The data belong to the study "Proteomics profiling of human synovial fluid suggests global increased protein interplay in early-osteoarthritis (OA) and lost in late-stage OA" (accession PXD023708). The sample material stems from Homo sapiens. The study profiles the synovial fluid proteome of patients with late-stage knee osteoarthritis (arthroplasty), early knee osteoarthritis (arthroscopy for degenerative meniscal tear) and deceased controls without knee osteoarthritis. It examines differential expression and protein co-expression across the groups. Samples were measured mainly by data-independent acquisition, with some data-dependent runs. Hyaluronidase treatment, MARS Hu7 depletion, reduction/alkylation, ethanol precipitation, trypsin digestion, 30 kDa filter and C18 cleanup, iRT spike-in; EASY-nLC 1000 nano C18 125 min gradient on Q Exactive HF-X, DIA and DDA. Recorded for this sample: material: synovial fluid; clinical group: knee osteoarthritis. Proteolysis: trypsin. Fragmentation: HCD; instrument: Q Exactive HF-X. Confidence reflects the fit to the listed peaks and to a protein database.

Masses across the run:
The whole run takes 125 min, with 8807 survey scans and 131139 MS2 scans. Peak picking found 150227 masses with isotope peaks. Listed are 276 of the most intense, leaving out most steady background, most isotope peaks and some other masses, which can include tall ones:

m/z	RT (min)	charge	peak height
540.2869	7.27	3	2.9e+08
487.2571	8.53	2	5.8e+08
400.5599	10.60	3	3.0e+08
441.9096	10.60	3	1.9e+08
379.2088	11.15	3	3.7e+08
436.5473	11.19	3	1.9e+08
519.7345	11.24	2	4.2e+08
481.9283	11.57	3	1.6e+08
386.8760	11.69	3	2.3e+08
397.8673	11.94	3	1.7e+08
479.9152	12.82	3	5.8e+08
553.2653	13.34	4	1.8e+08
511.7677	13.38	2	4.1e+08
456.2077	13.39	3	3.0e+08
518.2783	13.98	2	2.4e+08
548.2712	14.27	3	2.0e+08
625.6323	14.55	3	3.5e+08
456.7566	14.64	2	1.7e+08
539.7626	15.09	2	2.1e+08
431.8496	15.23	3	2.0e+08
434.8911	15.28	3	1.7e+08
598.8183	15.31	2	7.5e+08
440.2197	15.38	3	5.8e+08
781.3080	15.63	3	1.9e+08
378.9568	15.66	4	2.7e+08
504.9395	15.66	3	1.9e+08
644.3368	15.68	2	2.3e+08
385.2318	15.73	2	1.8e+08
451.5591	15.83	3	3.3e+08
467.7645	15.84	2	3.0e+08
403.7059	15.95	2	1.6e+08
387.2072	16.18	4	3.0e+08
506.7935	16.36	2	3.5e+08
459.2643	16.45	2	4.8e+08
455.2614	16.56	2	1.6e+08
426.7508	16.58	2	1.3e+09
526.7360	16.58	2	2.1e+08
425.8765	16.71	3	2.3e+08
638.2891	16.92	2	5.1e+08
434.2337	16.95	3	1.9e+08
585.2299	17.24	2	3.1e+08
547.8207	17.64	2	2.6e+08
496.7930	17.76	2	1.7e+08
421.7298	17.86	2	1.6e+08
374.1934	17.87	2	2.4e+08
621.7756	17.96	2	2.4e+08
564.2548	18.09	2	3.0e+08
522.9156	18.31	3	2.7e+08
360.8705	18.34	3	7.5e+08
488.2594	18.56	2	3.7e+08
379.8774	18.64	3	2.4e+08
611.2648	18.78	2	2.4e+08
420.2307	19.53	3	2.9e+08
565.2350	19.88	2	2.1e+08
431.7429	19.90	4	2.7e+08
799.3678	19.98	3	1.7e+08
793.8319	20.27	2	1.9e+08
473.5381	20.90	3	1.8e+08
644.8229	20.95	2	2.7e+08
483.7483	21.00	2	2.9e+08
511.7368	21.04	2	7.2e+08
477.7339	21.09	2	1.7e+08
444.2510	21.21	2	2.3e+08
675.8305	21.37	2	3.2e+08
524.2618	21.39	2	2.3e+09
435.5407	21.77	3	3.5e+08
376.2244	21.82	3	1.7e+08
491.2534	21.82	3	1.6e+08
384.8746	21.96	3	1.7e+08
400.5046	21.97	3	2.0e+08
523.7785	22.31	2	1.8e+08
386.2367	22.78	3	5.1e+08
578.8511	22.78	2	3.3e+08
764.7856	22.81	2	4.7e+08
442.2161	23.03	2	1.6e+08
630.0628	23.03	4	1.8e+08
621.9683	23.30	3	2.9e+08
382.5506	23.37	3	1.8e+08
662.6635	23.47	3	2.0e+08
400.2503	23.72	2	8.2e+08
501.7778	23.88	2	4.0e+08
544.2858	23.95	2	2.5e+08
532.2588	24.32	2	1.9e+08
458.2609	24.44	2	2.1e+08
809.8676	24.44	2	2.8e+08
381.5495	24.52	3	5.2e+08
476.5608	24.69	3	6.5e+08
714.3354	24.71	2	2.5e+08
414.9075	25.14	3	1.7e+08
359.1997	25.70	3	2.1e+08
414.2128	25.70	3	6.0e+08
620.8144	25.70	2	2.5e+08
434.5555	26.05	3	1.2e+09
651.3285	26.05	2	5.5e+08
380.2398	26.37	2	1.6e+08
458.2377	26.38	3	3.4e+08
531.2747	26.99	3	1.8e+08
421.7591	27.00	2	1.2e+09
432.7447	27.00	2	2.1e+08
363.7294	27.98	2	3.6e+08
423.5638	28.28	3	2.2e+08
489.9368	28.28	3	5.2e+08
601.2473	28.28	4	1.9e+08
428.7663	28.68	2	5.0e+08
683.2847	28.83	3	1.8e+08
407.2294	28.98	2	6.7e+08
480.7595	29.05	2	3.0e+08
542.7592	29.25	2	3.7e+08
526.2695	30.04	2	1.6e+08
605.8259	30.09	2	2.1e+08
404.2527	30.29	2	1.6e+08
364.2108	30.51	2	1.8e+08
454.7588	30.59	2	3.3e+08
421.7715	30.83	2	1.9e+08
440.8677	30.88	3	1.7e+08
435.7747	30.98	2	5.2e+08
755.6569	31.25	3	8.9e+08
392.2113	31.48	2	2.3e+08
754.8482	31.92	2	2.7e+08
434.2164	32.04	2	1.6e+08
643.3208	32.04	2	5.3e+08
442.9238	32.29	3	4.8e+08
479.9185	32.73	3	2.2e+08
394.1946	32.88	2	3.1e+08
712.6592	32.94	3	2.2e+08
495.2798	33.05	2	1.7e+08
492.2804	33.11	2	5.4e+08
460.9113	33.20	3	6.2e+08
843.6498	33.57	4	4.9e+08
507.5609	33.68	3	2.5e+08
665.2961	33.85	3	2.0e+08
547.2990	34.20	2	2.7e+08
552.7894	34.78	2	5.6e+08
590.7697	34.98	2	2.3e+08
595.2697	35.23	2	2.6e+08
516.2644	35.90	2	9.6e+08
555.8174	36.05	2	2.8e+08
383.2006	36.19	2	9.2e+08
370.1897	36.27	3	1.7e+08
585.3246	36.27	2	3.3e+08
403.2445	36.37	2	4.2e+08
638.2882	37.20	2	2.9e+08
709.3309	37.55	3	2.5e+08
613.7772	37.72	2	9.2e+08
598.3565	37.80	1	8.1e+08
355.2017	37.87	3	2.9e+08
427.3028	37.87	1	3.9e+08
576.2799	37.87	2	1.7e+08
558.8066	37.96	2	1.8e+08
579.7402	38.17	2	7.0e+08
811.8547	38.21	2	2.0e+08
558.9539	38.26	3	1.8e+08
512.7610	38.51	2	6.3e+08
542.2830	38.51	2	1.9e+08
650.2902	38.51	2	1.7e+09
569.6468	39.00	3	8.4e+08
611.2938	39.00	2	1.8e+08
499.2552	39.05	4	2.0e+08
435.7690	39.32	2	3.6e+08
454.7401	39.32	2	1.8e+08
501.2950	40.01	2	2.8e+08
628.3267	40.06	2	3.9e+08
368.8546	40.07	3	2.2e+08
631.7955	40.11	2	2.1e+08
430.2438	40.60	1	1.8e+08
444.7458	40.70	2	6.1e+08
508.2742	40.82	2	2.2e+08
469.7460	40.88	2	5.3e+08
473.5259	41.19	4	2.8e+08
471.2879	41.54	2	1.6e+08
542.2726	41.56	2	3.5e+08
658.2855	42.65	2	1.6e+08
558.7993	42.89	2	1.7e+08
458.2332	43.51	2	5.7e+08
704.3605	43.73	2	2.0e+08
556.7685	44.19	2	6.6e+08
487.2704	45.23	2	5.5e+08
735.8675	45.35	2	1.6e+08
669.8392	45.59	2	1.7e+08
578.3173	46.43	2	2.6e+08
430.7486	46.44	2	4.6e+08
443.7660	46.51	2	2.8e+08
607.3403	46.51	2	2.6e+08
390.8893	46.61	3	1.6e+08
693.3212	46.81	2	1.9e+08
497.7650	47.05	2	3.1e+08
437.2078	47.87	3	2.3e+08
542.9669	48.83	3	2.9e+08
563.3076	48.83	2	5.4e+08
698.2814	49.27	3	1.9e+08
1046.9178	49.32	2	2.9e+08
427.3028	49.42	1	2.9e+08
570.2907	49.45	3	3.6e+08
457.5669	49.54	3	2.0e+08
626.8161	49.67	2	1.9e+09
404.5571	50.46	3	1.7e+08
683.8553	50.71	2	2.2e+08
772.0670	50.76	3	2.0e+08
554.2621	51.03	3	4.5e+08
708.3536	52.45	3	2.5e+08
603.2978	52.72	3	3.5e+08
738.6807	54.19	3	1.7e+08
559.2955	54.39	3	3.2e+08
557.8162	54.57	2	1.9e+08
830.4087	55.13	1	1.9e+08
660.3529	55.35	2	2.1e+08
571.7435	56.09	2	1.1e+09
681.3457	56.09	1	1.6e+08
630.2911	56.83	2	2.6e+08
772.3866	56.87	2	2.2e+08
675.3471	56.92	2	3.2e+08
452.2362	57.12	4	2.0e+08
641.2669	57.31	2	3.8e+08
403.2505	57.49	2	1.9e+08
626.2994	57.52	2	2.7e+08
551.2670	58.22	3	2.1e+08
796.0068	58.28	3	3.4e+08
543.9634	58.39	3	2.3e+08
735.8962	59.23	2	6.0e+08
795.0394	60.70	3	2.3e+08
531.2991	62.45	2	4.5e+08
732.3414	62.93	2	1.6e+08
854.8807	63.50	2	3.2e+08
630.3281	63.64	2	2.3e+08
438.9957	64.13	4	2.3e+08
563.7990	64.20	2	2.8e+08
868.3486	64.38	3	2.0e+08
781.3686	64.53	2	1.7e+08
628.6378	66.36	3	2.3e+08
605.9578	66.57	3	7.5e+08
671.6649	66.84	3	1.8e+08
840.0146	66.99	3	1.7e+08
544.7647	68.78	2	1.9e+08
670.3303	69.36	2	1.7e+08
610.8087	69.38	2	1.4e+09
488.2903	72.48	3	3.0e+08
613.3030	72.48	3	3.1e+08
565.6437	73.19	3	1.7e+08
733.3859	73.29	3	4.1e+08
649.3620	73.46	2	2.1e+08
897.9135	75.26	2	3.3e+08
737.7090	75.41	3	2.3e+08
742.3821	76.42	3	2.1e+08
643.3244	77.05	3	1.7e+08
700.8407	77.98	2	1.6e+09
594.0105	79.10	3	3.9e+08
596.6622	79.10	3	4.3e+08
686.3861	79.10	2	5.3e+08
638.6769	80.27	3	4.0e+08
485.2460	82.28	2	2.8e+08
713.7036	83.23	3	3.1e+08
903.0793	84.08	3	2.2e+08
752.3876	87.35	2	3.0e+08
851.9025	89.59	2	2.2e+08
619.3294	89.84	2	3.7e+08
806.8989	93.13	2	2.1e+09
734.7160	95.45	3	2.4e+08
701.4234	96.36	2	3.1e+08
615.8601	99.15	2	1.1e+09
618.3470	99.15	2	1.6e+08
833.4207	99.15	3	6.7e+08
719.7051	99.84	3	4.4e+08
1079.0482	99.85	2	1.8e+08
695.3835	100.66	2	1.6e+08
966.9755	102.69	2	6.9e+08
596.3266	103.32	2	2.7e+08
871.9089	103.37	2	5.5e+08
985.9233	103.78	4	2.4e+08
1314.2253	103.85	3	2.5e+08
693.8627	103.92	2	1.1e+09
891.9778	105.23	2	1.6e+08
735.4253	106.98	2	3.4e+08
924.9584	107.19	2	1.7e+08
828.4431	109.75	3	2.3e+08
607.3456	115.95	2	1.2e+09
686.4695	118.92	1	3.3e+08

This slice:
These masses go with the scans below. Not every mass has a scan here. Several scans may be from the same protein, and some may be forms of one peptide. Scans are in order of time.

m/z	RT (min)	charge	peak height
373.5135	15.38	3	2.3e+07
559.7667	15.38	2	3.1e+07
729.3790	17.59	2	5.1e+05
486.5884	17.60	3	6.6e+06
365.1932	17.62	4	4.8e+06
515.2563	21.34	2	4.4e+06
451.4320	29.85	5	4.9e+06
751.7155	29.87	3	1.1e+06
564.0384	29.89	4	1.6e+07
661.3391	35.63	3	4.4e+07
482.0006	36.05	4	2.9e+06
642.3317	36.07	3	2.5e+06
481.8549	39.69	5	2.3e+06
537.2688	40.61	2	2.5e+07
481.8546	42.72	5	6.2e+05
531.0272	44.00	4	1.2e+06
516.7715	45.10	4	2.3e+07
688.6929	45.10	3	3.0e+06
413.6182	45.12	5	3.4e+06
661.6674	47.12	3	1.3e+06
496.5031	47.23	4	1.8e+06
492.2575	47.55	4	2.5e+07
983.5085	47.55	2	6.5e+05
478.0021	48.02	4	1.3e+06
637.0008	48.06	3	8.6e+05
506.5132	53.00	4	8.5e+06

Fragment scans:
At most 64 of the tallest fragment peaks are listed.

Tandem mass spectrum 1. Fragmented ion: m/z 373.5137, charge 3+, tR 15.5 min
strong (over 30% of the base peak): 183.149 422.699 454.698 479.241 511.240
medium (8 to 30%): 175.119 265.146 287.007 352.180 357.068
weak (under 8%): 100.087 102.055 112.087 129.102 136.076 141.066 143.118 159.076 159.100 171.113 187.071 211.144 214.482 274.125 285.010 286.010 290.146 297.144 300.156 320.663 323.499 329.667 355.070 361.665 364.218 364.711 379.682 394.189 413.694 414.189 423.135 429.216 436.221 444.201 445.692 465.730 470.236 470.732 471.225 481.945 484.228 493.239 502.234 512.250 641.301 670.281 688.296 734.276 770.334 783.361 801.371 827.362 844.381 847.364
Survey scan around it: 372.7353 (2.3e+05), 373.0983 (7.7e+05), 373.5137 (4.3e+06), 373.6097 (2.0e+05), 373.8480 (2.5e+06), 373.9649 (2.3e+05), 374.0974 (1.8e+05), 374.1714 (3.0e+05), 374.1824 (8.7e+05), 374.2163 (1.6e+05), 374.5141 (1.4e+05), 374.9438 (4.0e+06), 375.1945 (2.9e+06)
Labelled peaks: y1 175.119, y2 290.146, y4++ 297.144, y5++ 361.665, y7++ 454.698, y8++ 511.240, b2 211.144, y3-NH3 429.216, y4-CH4SO++ 265.146, y5-CH4SO++ 329.667, y7-CH4SO++ 422.699, y7-H2O++ 445.692, y8-CH4SO++ 479.241, y8-H2O++ 502.234, a2 183.149, precursor-CH4SO+++ 352.180, int LGE 300.156, imm. E 102.055, imm. R-NH3 112.087
Call: PLGEEM[Oxidation]RDR
Confidence: 99%

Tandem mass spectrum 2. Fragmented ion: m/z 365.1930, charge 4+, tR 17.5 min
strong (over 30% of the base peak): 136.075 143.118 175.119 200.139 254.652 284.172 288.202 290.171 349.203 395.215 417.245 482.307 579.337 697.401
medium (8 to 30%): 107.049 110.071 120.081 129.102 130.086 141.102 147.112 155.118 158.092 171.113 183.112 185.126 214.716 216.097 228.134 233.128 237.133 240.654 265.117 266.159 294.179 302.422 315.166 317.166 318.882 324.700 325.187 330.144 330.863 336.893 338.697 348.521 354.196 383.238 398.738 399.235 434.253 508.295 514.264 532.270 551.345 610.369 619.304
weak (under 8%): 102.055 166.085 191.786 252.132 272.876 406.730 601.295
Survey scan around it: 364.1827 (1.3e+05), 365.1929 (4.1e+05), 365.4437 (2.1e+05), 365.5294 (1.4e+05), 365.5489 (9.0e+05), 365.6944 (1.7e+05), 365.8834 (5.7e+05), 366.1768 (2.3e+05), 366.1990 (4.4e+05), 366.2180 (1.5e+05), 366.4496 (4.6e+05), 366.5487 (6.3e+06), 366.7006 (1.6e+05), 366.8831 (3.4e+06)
Labelled peaks: y1 175.119, y2 288.202, y3 417.245, y4 532.270, y5 619.304, b3 395.215, b4 508.295, b4++ 254.652, b5 579.337, b5++ 290.171, b6++ 338.697, y1-NH3 158.092, y3-H2O 399.235, y4-H2O 514.264, y5-H2O 601.295, imm. E 102.055, imm. H 110.071, imm. Y 136.075
Call: RTHLAPYSDELR
Confidence: 99%

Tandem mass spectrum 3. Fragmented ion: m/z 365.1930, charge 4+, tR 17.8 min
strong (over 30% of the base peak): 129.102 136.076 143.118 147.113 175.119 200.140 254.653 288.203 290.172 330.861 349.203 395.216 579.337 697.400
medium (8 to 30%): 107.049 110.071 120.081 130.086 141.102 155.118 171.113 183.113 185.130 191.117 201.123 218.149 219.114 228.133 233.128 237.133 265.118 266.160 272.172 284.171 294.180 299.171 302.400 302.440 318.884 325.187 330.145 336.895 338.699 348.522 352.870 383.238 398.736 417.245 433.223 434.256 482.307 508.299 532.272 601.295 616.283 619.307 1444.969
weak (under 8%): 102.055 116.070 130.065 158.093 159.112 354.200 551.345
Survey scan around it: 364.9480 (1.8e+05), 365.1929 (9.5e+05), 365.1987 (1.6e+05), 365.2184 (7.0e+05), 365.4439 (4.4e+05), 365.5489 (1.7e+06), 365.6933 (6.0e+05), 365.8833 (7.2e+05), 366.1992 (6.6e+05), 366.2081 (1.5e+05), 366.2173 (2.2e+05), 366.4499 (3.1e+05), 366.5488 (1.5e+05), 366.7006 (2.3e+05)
The same precursor as scan 2 and at about the same time. Recurring here: that scan's b5, b5++, b6++, y1, y2, y3, y4 and y5.
Labelled peaks: y1 175.119, y2 288.203, y3 417.245, y4 532.272, y5 619.307, b3 395.216, b4 508.299, b4++ 254.653, b5 579.337, b5++ 290.172, b6++ 338.699, y1-NH3 158.093, y5-H2O 601.295, a5 551.345, imm. E 102.055, imm. H 110.071, imm. Y 136.076
Call: RTHLAPYSDELR
Confidence: 99%

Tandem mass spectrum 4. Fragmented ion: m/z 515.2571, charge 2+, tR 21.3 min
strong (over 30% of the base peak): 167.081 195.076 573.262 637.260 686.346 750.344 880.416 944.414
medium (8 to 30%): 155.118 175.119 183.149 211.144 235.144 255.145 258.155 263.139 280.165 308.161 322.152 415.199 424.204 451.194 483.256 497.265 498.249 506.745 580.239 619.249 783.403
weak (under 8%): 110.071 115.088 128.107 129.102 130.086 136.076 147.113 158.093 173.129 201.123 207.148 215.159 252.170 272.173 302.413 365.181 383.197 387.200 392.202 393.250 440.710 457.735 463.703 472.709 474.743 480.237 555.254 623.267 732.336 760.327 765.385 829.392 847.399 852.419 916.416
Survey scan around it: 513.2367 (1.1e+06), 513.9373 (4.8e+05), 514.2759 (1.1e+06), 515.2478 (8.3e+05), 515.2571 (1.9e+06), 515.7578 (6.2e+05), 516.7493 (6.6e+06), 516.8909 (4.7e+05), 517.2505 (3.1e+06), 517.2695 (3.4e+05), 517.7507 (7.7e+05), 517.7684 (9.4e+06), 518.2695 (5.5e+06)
Labelled peaks: y1 175.119, y2 322.152, y3 451.194, y4 580.239, y5 637.260, y6 750.344, y7 847.399, y7++ 424.204, y8 916.416, b3 280.165, b4 393.250, y1-NH3 158.093, y2-CH4SO 258.155, y3-CH4SO 387.200, y5-CH4SO 573.262, y5-H2O 619.249, y6-CH4SO 686.346, y6-H2O 732.336, y7-CH4SO 783.403, y7-H2O 829.392, y7-CH4SO++ 392.202, y7-H2O++ 415.199, y8-CH4SO 852.419, a2 155.118, a3 252.170, precursor-CH4SO++ 483.256, precursor-NH3++ 506.745
Call: LS[Dehydrated]PLGEEM[Oxidation]R
Confidence: 85%

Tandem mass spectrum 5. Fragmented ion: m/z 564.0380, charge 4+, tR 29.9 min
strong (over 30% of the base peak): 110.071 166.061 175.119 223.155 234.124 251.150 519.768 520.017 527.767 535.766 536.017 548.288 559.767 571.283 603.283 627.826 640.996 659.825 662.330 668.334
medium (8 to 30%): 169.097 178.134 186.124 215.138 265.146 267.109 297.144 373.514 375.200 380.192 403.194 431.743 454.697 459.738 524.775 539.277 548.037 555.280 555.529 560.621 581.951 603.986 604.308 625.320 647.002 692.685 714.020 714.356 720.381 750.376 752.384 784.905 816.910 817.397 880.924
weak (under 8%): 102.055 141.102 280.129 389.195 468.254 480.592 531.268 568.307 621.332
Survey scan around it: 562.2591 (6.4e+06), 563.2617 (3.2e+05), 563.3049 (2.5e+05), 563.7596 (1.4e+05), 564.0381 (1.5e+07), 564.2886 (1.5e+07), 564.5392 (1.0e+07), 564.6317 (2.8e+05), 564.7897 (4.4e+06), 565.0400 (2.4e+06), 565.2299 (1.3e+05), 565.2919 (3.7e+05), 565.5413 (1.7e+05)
Compared with scan 1, the neutral mass is about 1134.60 Da heavier. Shared peaks include that scan's y1, y4++ and y7++.
Labelled peaks: y1 175.119, y4++ 297.144, y7++ 454.697, y9++ 559.767, y9+++ 373.514, y10++ 603.283, y11++ 659.825, y12++ 752.384, y13++ 816.910, y15+++ 625.320, y16+++ 668.334, y17+++ 714.020, y17++++ 535.766, b2 251.150, b3 380.192, b5 621.332, b6 750.376, b7++ 468.254, b9++ 568.307, y4-CH4SO++ 265.146, y9-CH4SO++ 527.767, y10-CH4SO++ 571.283, y11-CH4SO++ 627.826, y12-CH4SO++ 720.381, y13-CH4SO++ 784.905, b5-NH3 604.308, b7-NH3++ 459.738, a2 223.155, precursor-CH4SO++++ 548.037, imm. E 102.055, imm. H 110.071, y17++++ isotope 536.017, precursor-CH4SO++++ isotope 548.288, y17+++ isotope 714.356
Call: LHELQEK[Carbamidomethyl]LSPLGEEM[Oxidation]RDR
Confidence: 90%

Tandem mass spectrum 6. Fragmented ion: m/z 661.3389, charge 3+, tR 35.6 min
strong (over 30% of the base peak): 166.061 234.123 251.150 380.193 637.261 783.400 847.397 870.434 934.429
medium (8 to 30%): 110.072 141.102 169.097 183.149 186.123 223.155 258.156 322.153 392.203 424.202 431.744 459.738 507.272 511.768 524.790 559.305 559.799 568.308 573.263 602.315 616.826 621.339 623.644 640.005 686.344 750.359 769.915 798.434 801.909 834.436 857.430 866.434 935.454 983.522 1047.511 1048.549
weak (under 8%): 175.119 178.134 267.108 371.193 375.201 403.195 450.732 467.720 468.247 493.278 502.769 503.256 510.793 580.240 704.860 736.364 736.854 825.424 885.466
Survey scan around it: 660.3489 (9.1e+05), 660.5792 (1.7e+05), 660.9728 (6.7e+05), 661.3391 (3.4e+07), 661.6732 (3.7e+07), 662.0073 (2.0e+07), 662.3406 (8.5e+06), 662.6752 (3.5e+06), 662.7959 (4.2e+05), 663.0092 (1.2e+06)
Compared with scan 5, this peptide measures about 271.13 Da lighter. Shared peaks include that scan's b2, b3, b5, b7++, b9++ and y1. Moved by the same mass, divided by the ion's charge: scan 5's y9++ to 424.202 (y7++ here), y10++ to 467.720 (y8++ here), y17+++ to 623.644 (y15+++ here).
Labelled peaks: y1 175.119, y2 322.153, y4 580.240, y5 637.261, y7 847.397, y7++ 424.202, y8 934.429, y8++ 467.720, y9 1047.511, y13++ 801.909, y14++ 866.434, y15+++ 623.644, b2 251.150, b3 380.193, b4 493.278, b5 621.339, b7++ 468.247, b8++ 524.790, b9++ 568.308, y2-CH4SO 258.156, y5-CH4SO 573.263, y6-CH4SO 686.344, y7-CH4SO 783.400, y7-CH4SO++ 392.203, y8-CH4SO 870.434, y12-H2O++ 736.364, y12-NH3++ 736.854, y13-CH4SO++ 769.915, y14-CH4SO++ 834.436, y14-H2O++ 857.430, b7-NH3++ 459.738, b9-H2O++ 559.305, b9-NH3++ 559.799, a2 223.155, precursor-CH4SO+++ 640.005, int HE 267.108, int ELQ 371.193, imm. H 110.072
Call: LHELQEK[Carbamidomethyl]LSPLGEEM[Oxidation]R
Confidence: 70%

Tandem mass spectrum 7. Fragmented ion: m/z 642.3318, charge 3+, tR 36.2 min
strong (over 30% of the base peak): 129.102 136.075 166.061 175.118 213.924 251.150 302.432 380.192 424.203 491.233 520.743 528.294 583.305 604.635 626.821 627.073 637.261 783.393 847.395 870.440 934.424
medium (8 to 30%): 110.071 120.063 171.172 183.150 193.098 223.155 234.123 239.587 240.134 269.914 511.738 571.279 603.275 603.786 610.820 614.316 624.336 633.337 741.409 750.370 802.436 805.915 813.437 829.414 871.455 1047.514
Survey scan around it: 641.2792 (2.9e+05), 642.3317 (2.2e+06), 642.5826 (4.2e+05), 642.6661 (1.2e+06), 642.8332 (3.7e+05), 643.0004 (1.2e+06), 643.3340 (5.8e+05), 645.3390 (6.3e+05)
Relative to scan 5, the neutral mass is about 328.15 Da lighter. The peaks in common include scan 5's b2, b3, b6 and y1. Moved by the same mass, divided by the ion's charge: scan 5's y17+++ to 604.635 (y15+++ here).
Labelled peaks: y1 175.118, y5 637.261, y7 847.395, y7++ 424.203, y8 934.424, y9 1047.514, y15+++ 604.635, b2 251.150, b3 380.192, b6 750.370, y7-CH4SO 783.393, y14-NH3++ 829.414, a2 223.155, imm. H 110.071
Call: LHELQEKLSPLGEEM[Oxidation]R
Confidence: 99%

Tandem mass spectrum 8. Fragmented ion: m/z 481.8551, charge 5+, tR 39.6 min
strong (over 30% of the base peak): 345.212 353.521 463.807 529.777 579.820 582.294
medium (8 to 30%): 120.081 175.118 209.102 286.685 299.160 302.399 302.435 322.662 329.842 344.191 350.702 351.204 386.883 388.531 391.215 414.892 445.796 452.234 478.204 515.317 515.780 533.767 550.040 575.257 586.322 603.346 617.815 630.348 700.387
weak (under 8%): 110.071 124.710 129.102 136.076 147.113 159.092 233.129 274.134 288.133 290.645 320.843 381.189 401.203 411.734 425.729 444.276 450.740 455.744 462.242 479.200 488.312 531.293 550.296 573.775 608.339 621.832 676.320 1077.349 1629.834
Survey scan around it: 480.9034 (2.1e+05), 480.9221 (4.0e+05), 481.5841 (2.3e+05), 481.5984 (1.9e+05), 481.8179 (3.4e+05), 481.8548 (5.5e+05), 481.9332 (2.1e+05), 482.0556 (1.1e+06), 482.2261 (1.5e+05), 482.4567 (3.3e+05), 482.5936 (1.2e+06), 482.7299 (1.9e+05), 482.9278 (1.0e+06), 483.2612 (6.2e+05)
Labelled peaks: y1 175.118, y4++ 286.685, y5++ 351.204, y7++ 452.234, y8++ 533.767, y9++ 582.294, y9+++ 388.531, y10++ 617.815, b2 209.102, b9++ 529.777, b9+++ 353.521, b10++ 586.322, b10+++ 391.215, b11++ 621.832, b11+++ 414.892, y9-NH3++ 573.775, imm. H 110.071, imm. Y 136.076
Call: AHVDALRTH[Carbamidomethyl]LAPYSDELRQR
Confidence: 30%

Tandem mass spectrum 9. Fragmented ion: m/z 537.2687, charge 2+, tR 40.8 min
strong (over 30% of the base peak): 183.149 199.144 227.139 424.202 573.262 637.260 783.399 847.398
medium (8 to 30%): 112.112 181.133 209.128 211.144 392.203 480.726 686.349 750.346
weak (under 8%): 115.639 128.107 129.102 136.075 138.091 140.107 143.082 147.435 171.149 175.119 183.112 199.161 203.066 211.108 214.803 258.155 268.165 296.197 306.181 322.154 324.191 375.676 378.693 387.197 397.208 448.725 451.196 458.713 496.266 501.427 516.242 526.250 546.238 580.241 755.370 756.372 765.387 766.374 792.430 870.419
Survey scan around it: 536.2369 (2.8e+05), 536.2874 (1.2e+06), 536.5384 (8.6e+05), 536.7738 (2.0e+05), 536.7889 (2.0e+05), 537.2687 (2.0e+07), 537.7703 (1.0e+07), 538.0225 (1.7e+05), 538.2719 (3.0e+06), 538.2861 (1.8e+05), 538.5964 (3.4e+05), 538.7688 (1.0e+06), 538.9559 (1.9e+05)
Relative to scan 4, this peptide measures about 44.02 Da heavier. Recurring here: scan 4's y1, y2, y3, y4, y5, y6, y7 and y7++. Shifted by that mass: scan 4's b3 to 324.191.
Labelled peaks: y1 175.119, y2 322.154, y3 451.196, y4 580.241, y5 637.260, y6 750.346, y6++ 375.676, y7 847.398, y7++ 424.202, b1 140.107, b2 227.139, b3 324.191, y2-CH4SO 258.155, y3-CH4SO 387.197, y4-CH4SO 516.242, y5-CH4SO 573.262, y6-CH4SO 686.349, y7-CH4SO 783.399, y7-CH4SO++ 392.203, y8-H2O++ 458.713, b2-H2O 209.128, b3-H2O 306.181, a1 112.112, a2 199.144, a3 296.197, int PL-CO 183.149, int PL 211.144, int PLG 268.165, int PLGE 397.208, int PLGEE 526.250
Call: [Delta:H(2)C(2)]-LSPLGEEM[Oxidation]R
Confidence: 65%

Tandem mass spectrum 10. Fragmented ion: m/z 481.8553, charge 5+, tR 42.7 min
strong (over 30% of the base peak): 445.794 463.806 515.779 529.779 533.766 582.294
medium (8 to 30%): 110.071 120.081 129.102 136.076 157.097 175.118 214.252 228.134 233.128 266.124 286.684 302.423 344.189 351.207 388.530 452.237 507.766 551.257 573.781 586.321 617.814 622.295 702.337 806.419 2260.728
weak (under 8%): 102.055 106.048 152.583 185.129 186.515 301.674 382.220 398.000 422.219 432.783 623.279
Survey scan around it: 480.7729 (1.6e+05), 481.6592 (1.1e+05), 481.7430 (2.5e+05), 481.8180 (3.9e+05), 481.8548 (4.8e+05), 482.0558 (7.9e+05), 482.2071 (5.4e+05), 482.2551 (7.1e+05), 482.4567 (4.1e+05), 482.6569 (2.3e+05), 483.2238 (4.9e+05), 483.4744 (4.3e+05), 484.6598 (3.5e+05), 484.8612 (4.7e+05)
Labelled peaks: y1 175.118, y4++ 286.684, y5++ 351.207, y7++ 452.237, y8++ 533.766, y9++ 582.294, y9+++ 388.530, y10++ 617.814, b2 266.124, b5 551.257, b9++ 529.779, b10++ 586.321, y9-NH3++ 573.781, int AL 185.129, imm. E 102.055, imm. H 110.071, imm. Y 136.076
Call: [Carbamidomethyl]-AHVDALRTHLAPYSDELRQR
Confidence: 50%
Other candidates: AH[Carbamidomethyl]VDALRTHLAPYSDELRQR 25%
The fragments leave the site open.

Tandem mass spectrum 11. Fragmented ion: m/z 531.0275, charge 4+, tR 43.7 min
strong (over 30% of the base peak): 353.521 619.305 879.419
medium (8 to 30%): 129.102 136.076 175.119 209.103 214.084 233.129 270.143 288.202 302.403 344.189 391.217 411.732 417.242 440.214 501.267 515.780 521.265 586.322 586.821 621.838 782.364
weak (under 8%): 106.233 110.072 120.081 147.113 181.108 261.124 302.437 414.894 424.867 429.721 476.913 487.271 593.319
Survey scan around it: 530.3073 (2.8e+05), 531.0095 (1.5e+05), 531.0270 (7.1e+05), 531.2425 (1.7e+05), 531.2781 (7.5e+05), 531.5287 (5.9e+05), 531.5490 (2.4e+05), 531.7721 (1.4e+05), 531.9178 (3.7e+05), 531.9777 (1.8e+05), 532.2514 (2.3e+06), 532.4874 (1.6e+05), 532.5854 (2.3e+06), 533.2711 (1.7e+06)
Compared with scan 2, this peptide measures about 663.34 Da heavier. Shared peaks include scan 2's y1, y2, y3 and y5. Moved by the same mass, divided by the ion's charge: scan 2's b4++ to 586.322 (b10++ here), b5++ to 621.838 (b11++ here).
Labelled peaks: y1 175.119, y2 288.202, y3 417.242, y5 619.305, y6 782.364, y7 879.419, y7++ 440.214, b2 209.103, b9+++ 353.521, b10++ 586.322, b10+++ 391.217, b11++ 621.838, b11+++ 414.894, b9-NH3++ 521.265, a2 181.108, int PY-CO 233.129, int PY 261.124, imm. H 110.072, imm. Y 136.076, b10++ isotope 586.821
Call: AHVDALRTH[Carbamidomethyl]LAPYSDELR
Confidence: 60%
Other candidates: AHVD[Carbamidomethyl]ALRTHLAPYSDELR 5%
The fragments leave the site open.

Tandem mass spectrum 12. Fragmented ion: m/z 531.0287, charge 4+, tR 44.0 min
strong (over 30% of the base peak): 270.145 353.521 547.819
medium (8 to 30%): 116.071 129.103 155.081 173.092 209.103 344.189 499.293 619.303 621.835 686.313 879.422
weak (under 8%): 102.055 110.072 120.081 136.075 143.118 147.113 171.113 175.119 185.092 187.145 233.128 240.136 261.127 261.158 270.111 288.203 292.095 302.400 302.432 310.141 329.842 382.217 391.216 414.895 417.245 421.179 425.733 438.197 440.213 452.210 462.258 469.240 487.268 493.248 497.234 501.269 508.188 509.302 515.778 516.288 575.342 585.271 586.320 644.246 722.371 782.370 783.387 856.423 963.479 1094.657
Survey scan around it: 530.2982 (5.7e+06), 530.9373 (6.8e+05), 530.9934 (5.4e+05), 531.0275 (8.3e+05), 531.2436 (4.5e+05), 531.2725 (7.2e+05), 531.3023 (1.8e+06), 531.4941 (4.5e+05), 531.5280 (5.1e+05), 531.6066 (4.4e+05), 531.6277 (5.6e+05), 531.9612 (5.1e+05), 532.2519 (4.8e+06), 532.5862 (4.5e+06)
Relative to scan 2, this peptide measures about 663.34 Da heavier. Shared peaks include that scan's y1, y2, y3 and y5. Shifted by that mass, divided by the ion's charge: that scan's b4++ to 586.320 (b10++ here), b5++ to 621.835 (b11++ here).
Labelled peaks: y1 175.119, y2 288.203, y3 417.245, y5 619.303, y6 782.370, y7 879.422, y7++ 440.213, b2 209.103, b7++ 382.217, b9+++ 353.521, b10++ 586.320, b10+++ 391.216, b11++ 621.835, b11+++ 414.895, imm. E 102.055, imm. H 110.072, imm. Y 136.075
Call: AHVDALRTH[Carbamidomethyl]LAPYSDELR
Confidence: 55%

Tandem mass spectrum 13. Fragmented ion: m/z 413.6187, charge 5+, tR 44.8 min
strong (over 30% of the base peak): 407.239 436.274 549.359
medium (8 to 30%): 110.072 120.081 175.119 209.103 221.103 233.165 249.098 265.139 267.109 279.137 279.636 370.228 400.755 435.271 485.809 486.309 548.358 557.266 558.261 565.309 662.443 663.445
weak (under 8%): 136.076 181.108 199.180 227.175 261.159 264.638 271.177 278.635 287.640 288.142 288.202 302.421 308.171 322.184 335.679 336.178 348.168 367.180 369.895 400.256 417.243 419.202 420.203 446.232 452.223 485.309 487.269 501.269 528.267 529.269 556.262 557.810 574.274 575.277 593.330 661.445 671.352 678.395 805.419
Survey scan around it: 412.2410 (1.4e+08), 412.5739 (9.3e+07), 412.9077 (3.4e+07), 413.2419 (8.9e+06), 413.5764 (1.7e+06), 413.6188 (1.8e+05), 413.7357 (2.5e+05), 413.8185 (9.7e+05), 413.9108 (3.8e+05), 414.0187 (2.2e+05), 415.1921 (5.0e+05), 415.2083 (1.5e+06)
Against scan 2, the neutral mass is about 606.31 Da heavier. Recurring here: scan 2's y1, y2 and y3. Shifted by that mass, divided by the ion's charge: scan 2's b4++ to 557.810 (b10++ here), b5++ to 593.330 (b11++ here).
Labelled peaks: y1 175.119, y2 288.202, y3 417.243, b2 209.103, b3 308.171, b9++ 501.269, b10++ 557.810, b11++ 593.330, y2-NH3 271.177, a2 181.108, imm. H 110.072, imm. Y 136.076
Call: AHVDALRTHLAPYSDELR
Confidence: 90%

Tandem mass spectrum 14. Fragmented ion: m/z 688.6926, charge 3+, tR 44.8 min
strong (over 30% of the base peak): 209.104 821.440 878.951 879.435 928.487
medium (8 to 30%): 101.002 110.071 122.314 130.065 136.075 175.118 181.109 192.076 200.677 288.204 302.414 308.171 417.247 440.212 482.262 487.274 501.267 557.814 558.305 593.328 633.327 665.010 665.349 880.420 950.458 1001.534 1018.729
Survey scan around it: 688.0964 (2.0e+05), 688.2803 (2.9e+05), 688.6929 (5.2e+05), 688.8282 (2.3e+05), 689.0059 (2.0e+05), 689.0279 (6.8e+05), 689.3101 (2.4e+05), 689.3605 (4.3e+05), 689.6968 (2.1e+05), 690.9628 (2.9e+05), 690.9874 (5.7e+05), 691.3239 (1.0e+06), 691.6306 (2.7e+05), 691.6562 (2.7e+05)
Same neutral mass as scan 13, in a different charge state and at about the same time. Recurring here: scan 13's b2, b3, b9++, b10++, b11++, y1, y2 and y3.
Labelled peaks: y1 175.118, y2 288.204, y3 417.247, y7++ 440.212, y8 950.458, y14++ 821.440, y15++ 878.951, y16++ 928.487, y17+++ 665.010, b2 209.104, b3 308.171, b9 1001.534, b9++ 501.267, b10++ 557.814, b11++ 593.328, b16-NH3++ 880.420, a2 181.109, imm. H 110.071, imm. Y 136.075, y17+++ isotope 665.349
Call: AHVDALRTHLAPYSDELR
Confidence: 99%

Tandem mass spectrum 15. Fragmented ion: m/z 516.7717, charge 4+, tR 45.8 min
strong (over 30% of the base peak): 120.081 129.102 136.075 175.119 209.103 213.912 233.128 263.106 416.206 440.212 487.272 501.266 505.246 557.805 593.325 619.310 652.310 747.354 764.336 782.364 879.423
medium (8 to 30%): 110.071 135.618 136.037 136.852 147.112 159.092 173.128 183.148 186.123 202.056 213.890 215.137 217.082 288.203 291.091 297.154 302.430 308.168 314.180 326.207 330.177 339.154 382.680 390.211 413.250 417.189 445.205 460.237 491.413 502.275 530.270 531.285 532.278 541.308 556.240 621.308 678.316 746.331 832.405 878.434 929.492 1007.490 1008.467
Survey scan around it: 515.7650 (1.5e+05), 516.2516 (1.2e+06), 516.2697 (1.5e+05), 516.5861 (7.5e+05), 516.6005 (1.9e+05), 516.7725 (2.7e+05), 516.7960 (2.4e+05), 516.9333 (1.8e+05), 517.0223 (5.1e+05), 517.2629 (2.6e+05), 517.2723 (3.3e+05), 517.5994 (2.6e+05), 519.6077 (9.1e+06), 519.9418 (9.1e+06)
The same neutral mass as scan 13, in a different charge state. The peaks in common include that scan's b2, b3, b9++, b10++, b11++, y1 and y2.
Labelled peaks: y1 175.119, y2 288.203, y4 532.278, y5 619.310, y6 782.364, y7 879.423, y7++ 440.212, b2 209.103, b3 308.168, b9++ 501.266, b10++ 557.805, b11++ 593.325, y6-H2O++ 382.680, imm. H 110.071, imm. Y 136.075
Call: AHVDALRTHLAPYSDELR
Confidence: 99%

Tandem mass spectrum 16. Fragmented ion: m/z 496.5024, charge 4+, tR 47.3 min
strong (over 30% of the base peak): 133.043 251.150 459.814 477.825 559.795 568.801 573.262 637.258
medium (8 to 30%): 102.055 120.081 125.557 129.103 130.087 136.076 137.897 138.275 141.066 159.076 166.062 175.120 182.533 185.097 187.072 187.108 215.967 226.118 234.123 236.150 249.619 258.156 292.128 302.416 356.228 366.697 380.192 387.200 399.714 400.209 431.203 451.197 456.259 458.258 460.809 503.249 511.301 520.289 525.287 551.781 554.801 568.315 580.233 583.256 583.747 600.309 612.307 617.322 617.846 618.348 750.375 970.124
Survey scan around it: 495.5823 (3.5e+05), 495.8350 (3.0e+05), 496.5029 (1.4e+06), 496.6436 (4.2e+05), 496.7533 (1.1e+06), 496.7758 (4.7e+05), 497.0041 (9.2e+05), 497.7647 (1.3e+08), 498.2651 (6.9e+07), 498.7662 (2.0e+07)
Relative to scan 7, the neutral mass is about 58.01 Da heavier. The peaks in common include that scan's b2, b3, b6, y1 and y5.
Labelled peaks: y1 175.120, y3 451.197, y4 580.233, y5 637.258, b2 251.150, b3 380.192, b6 750.375, b8++ 525.287, b9++ 568.801, b10++ 617.322, y2-CH4SO 258.156, y3-CH4SO 387.200, y5-CH4SO 573.262, b9-H2O++ 559.795, imm. E 102.055
Call: LHELQEK[Carboxymethyl]LSPLGEEM[Oxidation]R
Confidence: 70%

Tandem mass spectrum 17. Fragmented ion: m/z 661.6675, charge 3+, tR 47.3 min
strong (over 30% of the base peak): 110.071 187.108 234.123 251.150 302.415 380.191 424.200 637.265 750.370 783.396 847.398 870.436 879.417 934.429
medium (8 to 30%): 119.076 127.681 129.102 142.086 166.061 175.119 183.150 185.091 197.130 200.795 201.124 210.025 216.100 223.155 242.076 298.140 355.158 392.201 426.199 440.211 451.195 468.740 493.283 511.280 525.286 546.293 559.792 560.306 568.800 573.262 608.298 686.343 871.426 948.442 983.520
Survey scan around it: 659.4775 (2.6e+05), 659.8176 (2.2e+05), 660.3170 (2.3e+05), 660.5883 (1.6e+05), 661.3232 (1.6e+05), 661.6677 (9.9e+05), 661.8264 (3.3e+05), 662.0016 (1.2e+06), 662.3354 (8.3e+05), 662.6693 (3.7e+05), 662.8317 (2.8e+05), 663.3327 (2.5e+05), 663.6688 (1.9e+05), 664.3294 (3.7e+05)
Relative to scan 7, this peptide measures about 58.01 Da heavier. Recurring here: that scan's b2, b3, b6, y1, y5, y7, y7++ and y8.
Labelled peaks: y1 175.119, y3 451.195, y5 637.265, y7 847.398, y7++ 424.200, y8 934.429, b2 251.150, b3 380.191, b4 493.283, b6 750.370, b7++ 468.740, b8++ 525.286, b9++ 568.800, y5-CH4SO 573.262, y6-CH4SO 686.343, y7-CH4SO 783.396, y7-CH4SO++ 392.201, y8-CH4SO 870.436, y9-CH4SO 983.520, y10-H2O++ 608.298, b9-H2O++ 559.792, a2 223.155, int SP 185.091, int LS 201.124, imm. H 110.071
Call: LHELQEK[Carboxymethyl]LSPLGEEM[Oxidation]R
Confidence: 75%

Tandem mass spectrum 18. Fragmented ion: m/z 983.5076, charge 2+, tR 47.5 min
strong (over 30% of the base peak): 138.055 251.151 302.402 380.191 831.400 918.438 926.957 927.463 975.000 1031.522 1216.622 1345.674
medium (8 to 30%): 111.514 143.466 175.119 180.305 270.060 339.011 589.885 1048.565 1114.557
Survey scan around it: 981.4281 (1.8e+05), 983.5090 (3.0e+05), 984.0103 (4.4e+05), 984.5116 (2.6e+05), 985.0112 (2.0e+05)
Compared with scan 7, this peptide measures about 41.03 Da heavier. Recurring here: scan 7's b2, b3 and y1.
Labelled peaks: y1 175.119, y7 831.400, y8 918.438, y9 1031.522, y10 1216.622, y11 1345.674, y15++ 926.957, b2 251.151, b3 380.191, b8 1048.565, precursor-NH3++ 975.000, y15++ isotope 927.463
Call: LHELQEK[Carbamidomethyl]LSPLGEEMR
Confidence: 75%

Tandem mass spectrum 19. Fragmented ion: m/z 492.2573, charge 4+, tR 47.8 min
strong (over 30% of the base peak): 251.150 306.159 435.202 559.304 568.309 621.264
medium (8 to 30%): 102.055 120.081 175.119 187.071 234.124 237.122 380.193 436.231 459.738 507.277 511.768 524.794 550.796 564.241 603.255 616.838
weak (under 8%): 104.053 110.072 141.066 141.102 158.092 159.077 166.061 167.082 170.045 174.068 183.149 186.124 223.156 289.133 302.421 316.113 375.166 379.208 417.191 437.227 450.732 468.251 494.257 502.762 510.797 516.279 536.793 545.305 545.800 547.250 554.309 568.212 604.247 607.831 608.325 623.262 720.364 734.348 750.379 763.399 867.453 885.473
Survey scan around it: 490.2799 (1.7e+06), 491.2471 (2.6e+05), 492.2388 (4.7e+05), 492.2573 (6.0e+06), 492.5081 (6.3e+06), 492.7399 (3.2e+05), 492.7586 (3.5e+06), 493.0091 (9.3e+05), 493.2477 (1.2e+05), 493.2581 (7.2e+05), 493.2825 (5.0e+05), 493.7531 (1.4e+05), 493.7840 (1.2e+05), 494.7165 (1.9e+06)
Relative to scan 7, this peptide measures about 41.03 Da heavier. Recurring here: scan 7's b2, b3, b6 and y1.
Labelled peaks: y1 175.119, y2 306.159, y3 435.202, y4 564.241, y5 621.264, y6 734.348, b2 251.150, b3 380.193, b6 750.379, b7++ 468.251, b8++ 524.794, b9++ 568.309, b9+++ 379.208, b10++ 616.838, y1-NH3 158.092, y2-NH3 289.133, y3-H2O 417.191, y5-H2O 603.255, b7-NH3++ 459.738, b8-NH3++ 516.279, b9-H2O++ 559.304, b10-H2O++ 607.831, b10-NH3++ 608.325, a2 223.156, int GE-CO 159.077, int GE 187.071, int GEE 316.113, imm. E 102.055, imm. M 104.053, imm. H 110.072
Call: LHELQEK[Carbamidomethyl]LSPLGEEMR
Confidence: 75%

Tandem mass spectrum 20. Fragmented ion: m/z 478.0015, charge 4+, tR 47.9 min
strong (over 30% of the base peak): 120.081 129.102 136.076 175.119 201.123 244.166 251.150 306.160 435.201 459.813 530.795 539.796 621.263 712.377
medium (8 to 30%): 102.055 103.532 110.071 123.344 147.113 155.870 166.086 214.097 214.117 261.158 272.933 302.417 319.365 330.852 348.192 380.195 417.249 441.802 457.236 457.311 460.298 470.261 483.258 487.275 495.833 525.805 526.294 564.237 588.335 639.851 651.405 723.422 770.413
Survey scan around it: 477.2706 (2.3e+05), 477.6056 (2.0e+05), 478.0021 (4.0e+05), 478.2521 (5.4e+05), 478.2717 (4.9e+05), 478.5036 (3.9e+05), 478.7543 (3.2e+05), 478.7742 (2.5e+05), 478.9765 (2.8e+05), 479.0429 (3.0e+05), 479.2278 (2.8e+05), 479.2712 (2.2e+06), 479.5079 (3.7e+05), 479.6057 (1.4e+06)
Against scan 7, this peptide measures about 16.00 Da lighter. Shared peaks include that scan's b2, b3 and y1. Moved by the same mass: that scan's y5 to 621.263.
Labelled peaks: y1 175.119, y2 306.160, y3 435.201, y4 564.237, y5 621.263, b2 251.150, b3 380.195, b9++ 539.796, b8-H2O++ 487.275, b9-H2O++ 530.795, imm. E 102.055, imm. H 110.071
Call: LHELQEKLSPLGEEMR
Confidence: 99%

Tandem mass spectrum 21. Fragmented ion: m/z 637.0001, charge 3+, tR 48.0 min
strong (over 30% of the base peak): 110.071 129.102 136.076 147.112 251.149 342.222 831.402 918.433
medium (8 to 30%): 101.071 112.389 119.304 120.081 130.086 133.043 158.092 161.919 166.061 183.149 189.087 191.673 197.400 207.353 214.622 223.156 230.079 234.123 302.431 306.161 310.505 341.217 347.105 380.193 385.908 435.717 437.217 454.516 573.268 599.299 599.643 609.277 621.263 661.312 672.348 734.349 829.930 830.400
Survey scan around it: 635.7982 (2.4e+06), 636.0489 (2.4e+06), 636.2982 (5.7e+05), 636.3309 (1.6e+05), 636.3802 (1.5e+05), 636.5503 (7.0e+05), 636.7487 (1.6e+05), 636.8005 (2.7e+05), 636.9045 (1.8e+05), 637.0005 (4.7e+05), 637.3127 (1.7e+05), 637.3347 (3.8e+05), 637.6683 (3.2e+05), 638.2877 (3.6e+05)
The same neutral mass as scan 20, at another charge and at about the same time. Shared peaks include that scan's b2, b3, y2 and y5.
Labelled peaks: y2 306.161, y5 621.263, y6 734.349, y7 831.402, y8 918.433, y14++ 829.930, b2 251.149, b3 380.193, y1-NH3 158.092, a2 223.156, imm. Q 101.071, imm. H 110.071
Call: LHELQEKLSPLGEEMR
Confidence: 90%

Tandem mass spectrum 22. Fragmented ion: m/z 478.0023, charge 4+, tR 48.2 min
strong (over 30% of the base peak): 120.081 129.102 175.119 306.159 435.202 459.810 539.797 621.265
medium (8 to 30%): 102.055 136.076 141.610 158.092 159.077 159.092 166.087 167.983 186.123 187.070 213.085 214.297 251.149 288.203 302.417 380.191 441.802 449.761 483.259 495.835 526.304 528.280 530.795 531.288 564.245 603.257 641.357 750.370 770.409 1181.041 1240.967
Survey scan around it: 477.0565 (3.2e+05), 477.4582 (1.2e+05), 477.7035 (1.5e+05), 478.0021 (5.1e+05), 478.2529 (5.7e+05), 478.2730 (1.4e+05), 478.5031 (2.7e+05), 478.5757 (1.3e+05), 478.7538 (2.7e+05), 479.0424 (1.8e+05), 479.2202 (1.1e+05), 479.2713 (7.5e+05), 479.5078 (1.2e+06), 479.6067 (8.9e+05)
The same neutral mass as scan 21, at another charge and at about the same time. Shared peaks include that scan's b2, b3, y2 and y5.
Labelled peaks: y1 175.119, y2 306.159, y3 435.202, y4 564.245, y5 621.265, b2 251.149, b3 380.191, b6 750.370, b9++ 539.797, y1-NH3 158.092, y5-H2O 603.257, b9-H2O++ 530.795, b9-NH3++ 531.288, int GE-CO 159.077, int GE 187.070, imm. E 102.055
Call: LHELQEKLSPLGEEMR
Confidence: 99%

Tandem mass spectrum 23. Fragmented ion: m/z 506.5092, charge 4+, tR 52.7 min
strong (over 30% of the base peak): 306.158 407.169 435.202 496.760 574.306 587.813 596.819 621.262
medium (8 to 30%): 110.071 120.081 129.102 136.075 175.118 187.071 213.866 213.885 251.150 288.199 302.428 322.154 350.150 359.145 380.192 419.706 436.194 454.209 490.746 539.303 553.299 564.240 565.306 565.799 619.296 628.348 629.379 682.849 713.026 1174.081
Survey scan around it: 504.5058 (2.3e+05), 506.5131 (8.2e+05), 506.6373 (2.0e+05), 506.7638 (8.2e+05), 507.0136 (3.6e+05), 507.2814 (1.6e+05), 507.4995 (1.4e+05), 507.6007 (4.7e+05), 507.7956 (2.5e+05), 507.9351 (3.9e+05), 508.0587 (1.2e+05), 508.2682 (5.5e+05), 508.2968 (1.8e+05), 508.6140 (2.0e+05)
Compared with scan 22, this peptide measures about 114.03 Da heavier. Shared peaks include scan 22's b2, b3, y1, y2, y3, y4 and y5. Shifted by that mass, divided by the ion's charge: that scan's b9++ to 596.819.
Labelled peaks: y1 175.118, y2 306.158, y3 435.202, y4 564.240, y5 621.262, b2 251.150, b3 380.192, b7++ 496.760, b8++ 553.299, b9++ 596.819, b9-H2O++ 587.813, int GE 187.071, imm. H 110.071
Call: LHELQEK[Glutaryl]LSPLGEEMR
Confidence: 75%

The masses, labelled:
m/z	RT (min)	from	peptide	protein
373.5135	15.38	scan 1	PLGEEM[Oxidation]RDR	APOA1
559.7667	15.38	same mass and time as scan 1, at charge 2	PLGEEM[Oxidation]RDR	APOA1
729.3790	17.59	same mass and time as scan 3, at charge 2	RTHLAPYSDELR	APOA1
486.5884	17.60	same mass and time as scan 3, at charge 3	RTHLAPYSDELR	APOA1
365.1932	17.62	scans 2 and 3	RTHLAPYSDELR	APOA1
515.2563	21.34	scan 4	LS[Dehydrated]PLGEEM[Oxidation]R	APOA1
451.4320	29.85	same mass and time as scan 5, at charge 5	LHELQEK[Carbamidomethyl]LSPLGEEM[Oxidation]RDR	APOA1
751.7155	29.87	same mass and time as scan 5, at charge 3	LHELQEK[Carbamidomethyl]LSPLGEEM[Oxidation]RDR	APOA1
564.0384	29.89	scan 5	LHELQEK[Carbamidomethyl]LSPLGEEM[Oxidation]RDR	APOA1
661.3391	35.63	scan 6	LHELQEK[Carbamidomethyl]LSPLGEEM[Oxidation]R (uncertain)	APOA1, if the peptide is right
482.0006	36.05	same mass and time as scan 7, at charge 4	LHELQEKLSPLGEEM[Oxidation]R	APOA1
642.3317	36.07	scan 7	LHELQEKLSPLGEEM[Oxidation]R	APOA1
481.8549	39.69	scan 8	AHVDALRTH[Carbamidomethyl]LAPYSDELRQR (only a guess)	APOA1, if the peptide is right
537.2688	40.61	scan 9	[Delta:H(2)C(2)]-LSPLGEEM[Oxidation]R (uncertain)	APOA1, if the peptide is right
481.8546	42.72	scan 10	[Carbamidomethyl]-AHVDALRTHLAPYSDELRQR (only a guess)	APOA1, if the peptide is right
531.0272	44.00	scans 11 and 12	AHVDALRTH[Carbamidomethyl]LAPYSDELR (uncertain)	APOA1, if the peptide is right
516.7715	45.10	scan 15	AHVDALRTHLAPYSDELR	APOA1
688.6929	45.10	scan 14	AHVDALRTHLAPYSDELR	APOA1
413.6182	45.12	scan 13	AHVDALRTHLAPYSDELR	APOA1
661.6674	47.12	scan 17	LHELQEK[Carboxymethyl]LSPLGEEM[Oxidation]R (uncertain)	APOA1, if the peptide is right
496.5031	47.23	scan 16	LHELQEK[Carboxymethyl]LSPLGEEM[Oxidation]R (uncertain)	APOA1, if the peptide is right
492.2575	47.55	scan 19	LHELQEK[Carbamidomethyl]LSPLGEEMR (uncertain)	APOA1, if the peptide is right
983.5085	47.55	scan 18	LHELQEK[Carbamidomethyl]LSPLGEEMR (uncertain)	APOA1, if the peptide is right
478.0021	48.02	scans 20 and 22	LHELQEKLSPLGEEMR	APOA1
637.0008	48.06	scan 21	LHELQEKLSPLGEEMR	APOA1
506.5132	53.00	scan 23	LHELQEK[Glutaryl]LSPLGEEMR (uncertain)	APOA1, if the peptide is right

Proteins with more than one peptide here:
- Scans 1, 2, 3, 4, 5, 7, 13, 14, 15, 20, 21 and 22: 6 peptides of Apolipoprotein A-I (APOA1, P02647). These scans cover residues 158-175 and 178-195 of its 267 residues. Scans 6, 8, 9, 10, 11, 12, 16, 17, 18, 19 and 23 may belong here too.